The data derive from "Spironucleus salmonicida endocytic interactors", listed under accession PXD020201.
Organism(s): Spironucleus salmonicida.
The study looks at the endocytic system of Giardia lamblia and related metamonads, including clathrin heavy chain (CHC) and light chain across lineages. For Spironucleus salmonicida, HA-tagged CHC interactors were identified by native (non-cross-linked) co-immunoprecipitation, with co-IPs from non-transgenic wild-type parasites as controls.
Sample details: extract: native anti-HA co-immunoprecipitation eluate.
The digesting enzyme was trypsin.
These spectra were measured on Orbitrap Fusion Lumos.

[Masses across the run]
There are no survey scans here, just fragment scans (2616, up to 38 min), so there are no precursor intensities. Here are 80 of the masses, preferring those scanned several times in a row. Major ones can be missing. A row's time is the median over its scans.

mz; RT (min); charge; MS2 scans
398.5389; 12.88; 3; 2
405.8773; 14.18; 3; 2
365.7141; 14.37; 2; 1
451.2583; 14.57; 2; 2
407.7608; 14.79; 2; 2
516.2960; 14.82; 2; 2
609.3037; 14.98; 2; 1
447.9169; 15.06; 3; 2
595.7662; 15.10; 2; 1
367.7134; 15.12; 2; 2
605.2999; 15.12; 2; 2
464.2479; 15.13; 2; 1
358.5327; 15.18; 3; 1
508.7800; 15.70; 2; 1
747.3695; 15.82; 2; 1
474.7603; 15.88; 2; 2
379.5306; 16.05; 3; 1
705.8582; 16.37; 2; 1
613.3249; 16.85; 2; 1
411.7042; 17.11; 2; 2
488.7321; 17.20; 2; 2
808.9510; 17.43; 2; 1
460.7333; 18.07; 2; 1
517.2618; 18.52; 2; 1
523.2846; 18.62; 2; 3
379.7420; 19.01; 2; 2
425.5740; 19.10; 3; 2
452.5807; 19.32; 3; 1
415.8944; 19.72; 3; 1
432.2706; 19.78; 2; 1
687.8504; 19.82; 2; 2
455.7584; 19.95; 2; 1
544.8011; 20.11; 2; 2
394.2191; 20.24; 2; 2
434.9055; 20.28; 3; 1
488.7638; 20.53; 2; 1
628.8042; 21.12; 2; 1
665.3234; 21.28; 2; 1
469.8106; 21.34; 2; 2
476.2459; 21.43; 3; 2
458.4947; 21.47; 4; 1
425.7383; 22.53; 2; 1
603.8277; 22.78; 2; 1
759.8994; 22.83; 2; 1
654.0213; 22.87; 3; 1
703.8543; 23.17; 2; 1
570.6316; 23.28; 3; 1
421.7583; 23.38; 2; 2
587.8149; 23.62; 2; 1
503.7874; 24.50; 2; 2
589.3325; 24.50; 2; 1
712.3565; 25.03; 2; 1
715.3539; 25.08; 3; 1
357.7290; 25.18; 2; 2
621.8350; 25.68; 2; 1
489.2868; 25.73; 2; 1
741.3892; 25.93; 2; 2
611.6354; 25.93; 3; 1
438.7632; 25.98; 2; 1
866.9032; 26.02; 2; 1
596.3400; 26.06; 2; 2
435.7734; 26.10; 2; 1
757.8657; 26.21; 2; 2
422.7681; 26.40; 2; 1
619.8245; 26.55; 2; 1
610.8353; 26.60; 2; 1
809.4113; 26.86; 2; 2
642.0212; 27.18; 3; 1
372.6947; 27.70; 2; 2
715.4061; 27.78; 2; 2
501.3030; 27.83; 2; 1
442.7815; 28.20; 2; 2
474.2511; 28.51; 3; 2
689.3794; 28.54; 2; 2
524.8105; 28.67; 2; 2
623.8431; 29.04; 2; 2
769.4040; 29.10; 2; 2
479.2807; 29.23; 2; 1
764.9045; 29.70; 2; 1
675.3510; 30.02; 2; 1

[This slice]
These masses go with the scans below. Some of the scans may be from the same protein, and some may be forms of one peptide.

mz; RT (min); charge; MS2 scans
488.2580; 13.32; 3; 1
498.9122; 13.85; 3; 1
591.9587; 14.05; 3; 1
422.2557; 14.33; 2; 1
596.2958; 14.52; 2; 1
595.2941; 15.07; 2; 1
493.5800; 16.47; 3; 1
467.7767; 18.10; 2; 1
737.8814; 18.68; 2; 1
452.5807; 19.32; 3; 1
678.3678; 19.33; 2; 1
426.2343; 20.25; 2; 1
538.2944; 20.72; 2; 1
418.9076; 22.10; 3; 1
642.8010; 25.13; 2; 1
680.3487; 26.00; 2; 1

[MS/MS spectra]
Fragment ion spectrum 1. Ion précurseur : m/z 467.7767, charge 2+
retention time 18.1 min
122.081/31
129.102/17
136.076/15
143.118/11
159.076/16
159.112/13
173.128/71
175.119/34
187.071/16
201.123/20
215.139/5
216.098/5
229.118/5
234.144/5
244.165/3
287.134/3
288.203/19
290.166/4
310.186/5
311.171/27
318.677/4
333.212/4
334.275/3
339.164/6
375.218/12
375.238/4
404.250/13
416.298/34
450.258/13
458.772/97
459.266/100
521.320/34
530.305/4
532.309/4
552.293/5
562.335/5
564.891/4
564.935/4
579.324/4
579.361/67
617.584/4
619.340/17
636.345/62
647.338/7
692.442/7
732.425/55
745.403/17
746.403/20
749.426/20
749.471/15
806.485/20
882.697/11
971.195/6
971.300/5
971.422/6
Sequences that fit: {"QGGIYKLR": 0.99}
Fragment ions: 175.119 (y1) | 288.203 (y2) | 416.298 (y3) | 579.361 (y4) | 692.442 (y5) | 749.471 (y6) | 375.238 (y6²⁺) | 806.485 (y7) | 562.335 (y4-NH3) | 339.164 (b4-NH3) | 458.772 (precursor-H2O²⁺) | 459.266 (precursor-NH3²⁺) | 136.076 (immonium Y)

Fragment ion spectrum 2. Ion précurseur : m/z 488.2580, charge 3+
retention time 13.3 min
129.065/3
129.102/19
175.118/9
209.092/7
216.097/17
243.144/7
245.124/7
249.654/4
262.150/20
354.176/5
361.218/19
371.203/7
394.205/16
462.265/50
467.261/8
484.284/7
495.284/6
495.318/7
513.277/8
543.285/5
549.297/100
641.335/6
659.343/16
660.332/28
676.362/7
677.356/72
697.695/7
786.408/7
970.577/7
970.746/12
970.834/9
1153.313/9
Sequences that fit: {"NKQLSSQQSTVSR": 0.98}
Fragment ions: 175.118 (y1) | 262.150 (y2) | 361.218 (y3) | 462.265 (y4) | 549.297 (y5) | 677.356 (y6) | 243.144 (b2) | 371.203 (b3) | 484.284 (b4) | 786.408 (b7) | 245.124 (y2-NH3) | 659.343 (y6-H2O) | 660.332 (y6-NH3) | 394.205 (y7-H2O²⁺) | 354.176 (b3-NH3) | 467.261 (b4-NH3) | 216.097 (SQ internal)

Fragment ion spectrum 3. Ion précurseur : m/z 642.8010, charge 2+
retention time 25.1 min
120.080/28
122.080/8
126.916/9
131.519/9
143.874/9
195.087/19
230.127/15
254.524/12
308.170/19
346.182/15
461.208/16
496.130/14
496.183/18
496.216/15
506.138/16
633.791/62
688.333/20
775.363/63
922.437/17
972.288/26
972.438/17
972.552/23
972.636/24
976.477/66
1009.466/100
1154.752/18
Sequences that fit: {"QFSFSNIDNGR": 0.99}
Fragment ions: 346.182 (y3) | 461.208 (y4) | 688.333 (y6) | 775.363 (y7) | 922.437 (y8) | 1009.466 (y9) | 633.791 (precursor-H2O²⁺) | 120.080 (immonium F)

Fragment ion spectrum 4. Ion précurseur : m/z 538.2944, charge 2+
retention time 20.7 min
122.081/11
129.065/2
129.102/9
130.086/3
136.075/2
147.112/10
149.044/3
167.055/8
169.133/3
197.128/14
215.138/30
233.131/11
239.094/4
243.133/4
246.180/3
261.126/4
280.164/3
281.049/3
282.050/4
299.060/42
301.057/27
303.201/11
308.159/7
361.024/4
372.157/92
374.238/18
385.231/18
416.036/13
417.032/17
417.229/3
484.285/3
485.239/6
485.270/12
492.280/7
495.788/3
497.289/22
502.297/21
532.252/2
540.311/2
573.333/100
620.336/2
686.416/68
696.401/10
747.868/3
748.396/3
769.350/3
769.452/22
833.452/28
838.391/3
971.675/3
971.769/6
Sequences that fit: {"EIM(ox)IAQAGVK": 0.99}
Fragment ions: 147.112 (y1) | 246.180 (y2) | 303.201 (y3) | 374.238 (y4) | 502.297 (y5) | 573.333 (y6) | 686.416 (y7) | 833.452 (y8) | 417.229 (y8²⁺) | 243.133 (b2) | 129.102 (y1-H2O) | 130.086 (y1-NH3) | 485.270 (y5-NH3) | 769.452 (y8-CH4SO) | 385.231 (y8-CH4SO²⁺) | 372.157 (b3-H2O) | 485.239 (b4-H2O) | 215.138 (a2) | 129.065 (AG internal) | 233.131 (IM(ox)-CO internal) | 261.126 (IM(ox) internal)

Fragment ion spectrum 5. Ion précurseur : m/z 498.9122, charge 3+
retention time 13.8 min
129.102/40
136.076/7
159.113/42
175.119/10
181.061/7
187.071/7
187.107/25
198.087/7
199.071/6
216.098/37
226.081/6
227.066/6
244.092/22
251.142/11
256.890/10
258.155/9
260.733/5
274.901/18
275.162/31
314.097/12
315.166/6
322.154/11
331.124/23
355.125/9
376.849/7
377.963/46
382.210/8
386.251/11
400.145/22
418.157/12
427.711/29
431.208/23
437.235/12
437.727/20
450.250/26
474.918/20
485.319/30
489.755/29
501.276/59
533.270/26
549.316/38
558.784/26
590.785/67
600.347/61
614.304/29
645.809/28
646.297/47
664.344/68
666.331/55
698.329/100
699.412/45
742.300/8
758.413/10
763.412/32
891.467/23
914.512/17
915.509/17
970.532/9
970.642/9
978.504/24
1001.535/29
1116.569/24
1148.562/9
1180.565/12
Sequences that fit: {"VSQDSSQVDVKM(ox)R": 0.99}
Fragment ions: 175.119 (y1) | 322.154 (y2) | 450.250 (y3) | 549.316 (y4) | 275.162 (y4²⁺) | 664.344 (y5) | 763.412 (y6) | 382.210 (y6²⁺) | 891.467 (y7) | 978.504 (y8) | 489.755 (y8²⁺) | 533.270 (y9²⁺) | 1180.565 (y10) | 590.785 (y10²⁺) | 698.329 (y12²⁺) | 187.107 (b2) | 315.166 (b3) | 258.155 (y2-CH4SO) | 386.251 (y3-CH4SO) | 485.319 (y4-CH4SO) | 600.347 (y5-CH4SO) | 699.412 (y6-CH4SO) | 437.235 (y7-H2O²⁺) | 437.727 (y7-NH3²⁺) | 1001.535 (y9-CH4SO) | 1116.569 (y10-CH4SO) | 558.784 (y10-CH4SO²⁺) | 645.809 (y11-H2O²⁺) | 646.297 (y11-NH3²⁺) | 666.331 (y12-CH4SO²⁺) | 159.113 (a2) | 198.087 (SQ-H2O internal) | 216.098 (SQ internal) | 244.092 (QD internal) | 331.124 (SQD internal) | 418.157 (SQDS internal)

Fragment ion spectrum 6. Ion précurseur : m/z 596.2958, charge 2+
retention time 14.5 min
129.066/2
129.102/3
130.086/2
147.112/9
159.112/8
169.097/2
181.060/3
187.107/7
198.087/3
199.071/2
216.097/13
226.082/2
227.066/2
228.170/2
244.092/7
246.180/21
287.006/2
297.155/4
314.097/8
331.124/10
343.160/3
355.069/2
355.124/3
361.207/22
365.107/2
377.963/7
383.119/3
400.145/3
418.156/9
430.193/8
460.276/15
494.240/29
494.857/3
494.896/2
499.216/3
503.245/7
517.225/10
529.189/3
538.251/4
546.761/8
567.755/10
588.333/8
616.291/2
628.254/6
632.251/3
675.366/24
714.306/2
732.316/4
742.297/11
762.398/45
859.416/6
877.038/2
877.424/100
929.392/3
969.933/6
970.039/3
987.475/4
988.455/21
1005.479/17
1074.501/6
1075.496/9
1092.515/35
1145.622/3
Compared with scan 5, this peptide measures about 303.14 Da lighter. The peaks in common include scan 5's b2. Moved by the same mass: scan 5's y3 to 147.112 (y1 here), y4 to 246.180 (y2 here), y5 to 361.207 (y3 here), y6 to 460.276 (y4 here), y7 to 588.333 (y5 here).
Sequences that fit: {"VSQDSSQVDVK": 0.99}
Fragment ions: 147.112 (y1) | 246.180 (y2) | 361.207 (y3) | 460.276 (y4) | 588.333 (y5) | 675.366 (y6) | 762.398 (y7) | 877.424 (y8) | 1005.479 (y9) | 503.245 (y9²⁺) | 1092.515 (y10) | 546.761 (y10²⁺) | 187.107 (b2) | 430.193 (b4) | 517.225 (b5) | 732.316 (b7) | 129.102 (y1-H2O) | 130.086 (y1-NH3) | 228.170 (y2-H2O) | 859.416 (y8-H2O) | 987.475 (y9-H2O) | 988.455 (y9-NH3) | 494.240 (y9-H2O²⁺) | 1074.501 (y10-H2O) | 1075.496 (y10-NH3) | 538.251 (y10-NH3²⁺) | 169.097 (b2-H2O) | 297.155 (b3-H2O) | 499.216 (b5-H2O) | 714.306 (b7-H2O) | 929.392 (b9-NH3) | 159.112 (a2) | 198.087 (SQ-H2O internal) | 216.097 (SQ internal) | 244.092 (QD internal) | 331.124 (SQD internal) | 343.160 (QVD internal) | 418.156 (SQDS internal)

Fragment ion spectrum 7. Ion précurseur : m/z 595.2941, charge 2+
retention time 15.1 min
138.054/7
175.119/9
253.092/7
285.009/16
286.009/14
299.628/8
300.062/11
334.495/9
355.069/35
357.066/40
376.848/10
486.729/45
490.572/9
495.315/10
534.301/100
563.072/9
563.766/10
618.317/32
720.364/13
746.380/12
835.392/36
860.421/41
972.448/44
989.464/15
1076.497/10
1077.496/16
Sequences that fit: {"ISENQSNLER": 0.99}
Fragment ions: 175.119 (y1) | 618.317 (y5) | 746.380 (y6) | 860.421 (y7) | 989.464 (y8) | 1076.497 (y9)
Likely co-fragmented peptide: AM(ox)HDADPYVR (2+), giving 534.301 (y4) | 720.364 (y6) | 835.392 (y7) | 972.448 (y8)

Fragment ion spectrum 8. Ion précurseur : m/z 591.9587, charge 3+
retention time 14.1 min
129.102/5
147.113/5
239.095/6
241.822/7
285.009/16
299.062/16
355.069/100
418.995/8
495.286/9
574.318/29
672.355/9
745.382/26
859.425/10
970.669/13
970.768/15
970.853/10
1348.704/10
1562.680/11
Sequences that fit: {"IKEETANENGNGEQIK": 0.90}
Fragment ions: 147.113 (y1) | 574.318 (y5) | 745.382 (y7) | 859.425 (y8) | 672.355 (b6) | 129.102 (y1-H2O)

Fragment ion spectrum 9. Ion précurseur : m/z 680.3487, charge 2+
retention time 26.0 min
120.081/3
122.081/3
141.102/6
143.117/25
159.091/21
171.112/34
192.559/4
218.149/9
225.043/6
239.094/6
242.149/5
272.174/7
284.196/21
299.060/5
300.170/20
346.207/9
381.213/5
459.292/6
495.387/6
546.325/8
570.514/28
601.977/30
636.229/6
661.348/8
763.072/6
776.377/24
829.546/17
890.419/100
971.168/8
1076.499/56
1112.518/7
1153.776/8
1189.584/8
Sequences that fit: {"AVLWNDDSLQAK": 0.99}
Fragment ions: 218.149 (y2) | 346.207 (y3) | 459.292 (y4) | 546.325 (y5) | 661.348 (y6) | 776.377 (y7) | 890.419 (y8) | 1076.499 (y9) | 1189.584 (y10) | 171.112 (b2) | 284.196 (b3) | 143.117 (a2) | 242.149 (LQ internal) | 272.174 (LW-CO internal) | 300.170 (LW internal) | 159.091 (immonium W)

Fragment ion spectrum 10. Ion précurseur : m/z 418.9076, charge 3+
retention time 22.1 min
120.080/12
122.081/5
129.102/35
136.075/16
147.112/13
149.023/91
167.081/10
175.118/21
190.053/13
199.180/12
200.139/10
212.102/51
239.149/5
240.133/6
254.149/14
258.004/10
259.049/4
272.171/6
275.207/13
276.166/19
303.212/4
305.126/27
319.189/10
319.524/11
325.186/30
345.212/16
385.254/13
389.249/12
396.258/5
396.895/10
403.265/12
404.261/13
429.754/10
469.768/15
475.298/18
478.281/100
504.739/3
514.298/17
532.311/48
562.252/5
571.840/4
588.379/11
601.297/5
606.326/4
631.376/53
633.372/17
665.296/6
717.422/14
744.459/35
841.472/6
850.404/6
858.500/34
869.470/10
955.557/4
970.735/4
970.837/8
Sequences that fit: {"EGLPNLVEQKK": 0.99}
Fragment ions: 147.112 (y1) | 275.207 (y2) | 403.265 (y3) | 532.311 (y4) | 631.376 (y5) | 744.459 (y6) | 858.500 (y7) | 429.754 (y7²⁺) | 955.557 (y8) | 478.281 (y8²⁺) | 319.189 (y8³⁺) | 129.102 (y1-H2O) | 385.254 (y3-H2O) | 514.298 (y4-H2O) | 841.472 (y7-NH3) | 469.768 (y8-NH3²⁺) | 606.326 (b6-H2O) | 325.186 (LPN internal) | 319.524 (y8³⁺ iso1)

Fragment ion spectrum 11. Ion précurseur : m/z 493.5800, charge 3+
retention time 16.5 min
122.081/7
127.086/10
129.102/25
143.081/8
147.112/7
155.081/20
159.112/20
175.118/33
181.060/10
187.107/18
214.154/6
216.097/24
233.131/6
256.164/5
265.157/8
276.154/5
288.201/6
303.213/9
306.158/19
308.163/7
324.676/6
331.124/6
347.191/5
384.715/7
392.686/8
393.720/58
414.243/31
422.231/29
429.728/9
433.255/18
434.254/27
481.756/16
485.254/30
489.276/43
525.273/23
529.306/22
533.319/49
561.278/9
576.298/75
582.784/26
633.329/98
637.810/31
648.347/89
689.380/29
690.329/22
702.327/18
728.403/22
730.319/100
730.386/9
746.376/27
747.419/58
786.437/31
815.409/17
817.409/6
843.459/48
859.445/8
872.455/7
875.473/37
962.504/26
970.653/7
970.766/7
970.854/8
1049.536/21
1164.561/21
Relative to scan 5, this peptide measures about 16.00 Da lighter. The peaks in common include that scan's b2 and y1. Moved by the same mass: scan 5's y2 to 306.158, y3 to 434.254, y4 to 533.319, y5 to 648.347, y6 to 747.419.
Sequences that fit: {"VSQDSSQVDVKMR": 0.99}
Fragment ions: 175.118 (y1) | 306.158 (y2) | 434.254 (y3) | 533.319 (y4) | 648.347 (y5) | 324.676 (y5²⁺) | 747.419 (y6) | 875.473 (y7) | 962.504 (y8) | 481.756 (y8²⁺) | 1049.536 (y9) | 525.273 (y9²⁺) | 1164.561 (y10) | 582.784 (y10²⁺) | 690.329 (y12²⁺) | 187.107 (b2) | 730.386 (y6-NH3) | 429.728 (y7-NH3²⁺) | 637.810 (y11-H2O²⁺) | 159.112 (a2) | 331.124 (SQD internal)

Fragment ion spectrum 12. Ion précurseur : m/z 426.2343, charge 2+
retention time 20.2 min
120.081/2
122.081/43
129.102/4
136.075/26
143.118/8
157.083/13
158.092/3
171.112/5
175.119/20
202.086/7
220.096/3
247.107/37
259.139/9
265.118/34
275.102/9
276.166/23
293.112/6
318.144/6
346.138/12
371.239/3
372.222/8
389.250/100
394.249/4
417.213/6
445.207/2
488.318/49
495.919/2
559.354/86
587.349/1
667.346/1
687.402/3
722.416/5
Sequences that fit: {"EYAVLTR": 0.99}
Fragment ions: 175.119 (y1) | 276.166 (y2) | 389.250 (y3) | 488.318 (y4) | 559.354 (y5) | 722.416 (y6) | 293.112 (b2) | 158.092 (y1-NH3) | 259.139 (y2-NH3) | 371.239 (y3-H2O) | 372.222 (y3-NH3) | 275.102 (b2-H2O) | 346.138 (b3-H2O) | 445.207 (b4-H2O) | 265.118 (a2) | 143.118 (AV-CO internal) | 171.112 (AV internal) | 136.075 (immonium Y)

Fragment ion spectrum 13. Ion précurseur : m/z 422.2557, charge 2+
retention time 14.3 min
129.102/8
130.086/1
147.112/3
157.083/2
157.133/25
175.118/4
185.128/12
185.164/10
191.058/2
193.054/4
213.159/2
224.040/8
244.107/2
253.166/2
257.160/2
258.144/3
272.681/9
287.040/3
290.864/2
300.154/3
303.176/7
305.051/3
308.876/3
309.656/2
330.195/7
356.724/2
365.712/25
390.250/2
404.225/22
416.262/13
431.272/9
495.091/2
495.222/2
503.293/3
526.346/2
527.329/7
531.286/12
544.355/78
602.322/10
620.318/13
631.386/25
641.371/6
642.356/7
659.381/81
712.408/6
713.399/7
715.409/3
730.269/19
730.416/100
Sequences that fit: {"IADLRQK": 0.85, "something unlisted": 0.15}
Fragment ions: 147.112 (y1) | 431.272 (y3) | 544.355 (y4) | 272.681 (y4²⁺) | 659.381 (y5) | 330.195 (y5²⁺) | 730.416 (y6) | 365.712 (y6²⁺) | 185.128 (b2) | 300.154 (b3) | 129.102 (y1-H2O) | 130.086 (y1-NH3) | 257.160 (y2-H2O) | 258.144 (y2-NH3) | 526.346 (y4-H2O) | 527.329 (y4-NH3) | 641.371 (y5-H2O) | 642.356 (y5-NH3) | 712.408 (y6-H2O) | 157.133 (a2)

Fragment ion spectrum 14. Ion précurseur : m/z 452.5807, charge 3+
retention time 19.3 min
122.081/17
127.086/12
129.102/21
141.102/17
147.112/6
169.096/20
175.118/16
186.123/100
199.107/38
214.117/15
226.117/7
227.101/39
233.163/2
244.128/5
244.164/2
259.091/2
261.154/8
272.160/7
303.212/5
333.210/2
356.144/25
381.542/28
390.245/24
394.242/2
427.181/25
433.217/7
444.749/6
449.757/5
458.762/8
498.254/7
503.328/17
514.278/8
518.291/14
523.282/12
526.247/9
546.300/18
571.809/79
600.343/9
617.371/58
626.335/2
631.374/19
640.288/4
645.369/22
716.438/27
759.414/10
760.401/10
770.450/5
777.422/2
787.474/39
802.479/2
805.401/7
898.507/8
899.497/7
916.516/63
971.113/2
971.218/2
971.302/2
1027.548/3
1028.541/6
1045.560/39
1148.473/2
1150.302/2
Sequences that fit: {"NVPEEAVNLSKR": 0.99}
Fragment ions: 175.118 (y1) | 303.212 (y2) | 390.245 (y3) | 503.328 (y4) | 617.371 (y5) | 716.438 (y6) | 787.474 (y7) | 394.242 (y7²⁺) | 916.516 (y8) | 458.762 (y8²⁺) | 1045.560 (y9) | 523.282 (y9²⁺) | 571.809 (y10²⁺) | 381.542 (y10³⁺) | 214.117 (b2) | 640.288 (b6) | 600.343 (y5-NH3) | 770.450 (y7-NH3) | 898.507 (y8-H2O) | 899.497 (y8-NH3) | 449.757 (y8-H2O²⁺) | 1027.548 (y9-H2O) | 1028.541 (y9-NH3) | 514.278 (y9-H2O²⁺) | 186.123 (a2) | 199.107 (PE-CO internal) | 227.101 (PE internal) | 259.091 (EE internal) | 356.144 (PEE internal) | 427.181 (PEEA internal) | 526.247 (PEEAV internal)

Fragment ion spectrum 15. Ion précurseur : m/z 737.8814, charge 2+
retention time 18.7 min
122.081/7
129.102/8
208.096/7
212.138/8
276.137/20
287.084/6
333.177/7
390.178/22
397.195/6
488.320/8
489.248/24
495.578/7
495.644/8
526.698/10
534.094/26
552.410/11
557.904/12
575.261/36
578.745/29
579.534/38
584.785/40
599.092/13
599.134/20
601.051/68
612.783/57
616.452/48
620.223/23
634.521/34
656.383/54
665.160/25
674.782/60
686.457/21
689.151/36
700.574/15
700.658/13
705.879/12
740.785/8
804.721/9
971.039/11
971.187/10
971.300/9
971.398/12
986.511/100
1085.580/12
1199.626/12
Sequences that fit: {"M(ox)KNVPEEAVNLSK": 0.90}
Fragment ions: 986.511 (y9) | 1085.580 (y10) | 1199.626 (y11) | 276.137 (b2) | 390.178 (b3) | 489.248 (b4) | 129.102 (y1-H2O) | 212.138 (b2-CH4SO) | 705.879 (precursor-CH4SO²⁺)

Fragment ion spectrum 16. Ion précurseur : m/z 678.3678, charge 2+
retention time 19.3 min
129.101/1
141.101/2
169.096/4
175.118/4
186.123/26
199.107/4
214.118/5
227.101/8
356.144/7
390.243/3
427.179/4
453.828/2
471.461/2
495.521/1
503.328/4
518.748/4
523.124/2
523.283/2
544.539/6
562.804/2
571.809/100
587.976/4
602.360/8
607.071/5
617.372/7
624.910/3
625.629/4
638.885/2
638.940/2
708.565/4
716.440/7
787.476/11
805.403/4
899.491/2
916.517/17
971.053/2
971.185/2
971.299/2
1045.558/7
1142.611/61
The same neutral mass as scan 14, at another charge and at about the same time. The peaks in common include that scan's y4, y5, y6, y7, y8, y9, y9²⁺ and y10²⁺.
Sequences that fit: {"NVPEEAVNLSKR": 0.99}
Fragment ions: 175.118 (y1) | 390.243 (y3) | 503.328 (y4) | 617.372 (y5) | 716.440 (y6) | 787.476 (y7) | 916.517 (y8) | 1045.558 (y9) | 523.283 (y9²⁺) | 1142.611 (y10) | 571.809 (y10²⁺) | 214.118 (b2) | 899.491 (y8-NH3) | 562.804 (y10-H2O²⁺) | 186.123 (a2) | 199.107 (PE-CO internal) | 227.101 (PE internal) | 356.144 (PEE internal) | 427.179 (PEEA internal)

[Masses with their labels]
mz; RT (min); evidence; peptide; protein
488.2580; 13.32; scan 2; NKQLSSQQSTVSR; Uncharacterized protein (V6LGL7)
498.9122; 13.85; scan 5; VSQDSSQVDVKM(ox)R; Intraflagellar transport protein 81 (V6LJI5)
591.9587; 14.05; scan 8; IKEETANENGNGEQIK; Intraflagellar transport protein 81 (V6LJI5)
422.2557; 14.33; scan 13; IADLRQK; Intraflagellar transport protein 81 (V6LJI5)
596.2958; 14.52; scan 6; VSQDSSQVDVK; Intraflagellar transport protein 81 (V6LJI5)
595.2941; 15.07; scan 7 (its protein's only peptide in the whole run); ISENQSNLER; Uncharacterized protein (V6LJM9) (rests on one peptide)
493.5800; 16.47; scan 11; VSQDSSQVDVKMR; Intraflagellar transport protein 81 (V6LJI5)
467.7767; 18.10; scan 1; QGGIYKLR; Intraflagellar transport protein 81 (V6LJI5)
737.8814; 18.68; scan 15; M(ox)KNVPEEAVNLSK; Intraflagellar transport protein 81 (V6LJI5)
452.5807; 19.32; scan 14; NVPEEAVNLSKR; Intraflagellar transport protein 81 (V6LJI5)
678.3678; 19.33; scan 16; NVPEEAVNLSKR; Intraflagellar transport protein 81 (V6LJI5)
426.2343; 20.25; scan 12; EYAVLTR; Intraflagellar transport protein 81 (V6LJI5)
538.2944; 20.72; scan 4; EIM(ox)IAQAGVK; Intraflagellar transport protein 81 (V6LJI5)
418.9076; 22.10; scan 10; EGLPNLVEQKK; Intraflagellar transport protein 81 (V6LJI5)
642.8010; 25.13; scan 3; QFSFSNIDNGR; Uncharacterized protein (V6LGL7)
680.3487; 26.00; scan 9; AVLWNDDSLQAK; Uncharacterized protein (V6LGL7)

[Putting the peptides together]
- Scans 1, 4, 5, 6, 8, 10, 11, 12, 13, 14, 15 and 16: 10 peptides of Intraflagellar transport protein 81 (SS50377_16176, V6LJI5). These scans cover residues 205-218, 363-375, 425-431, 519-526, 572-581, 584-590, 596-606 and 625-640 of its 642 residues.
- Scans 2, 3 and 9: 3 peptides of Uncharacterized protein (SS50377_16719, V6LGL7). These scans cover residues 93-103, 206-218 and 455-466 of its 686 residues.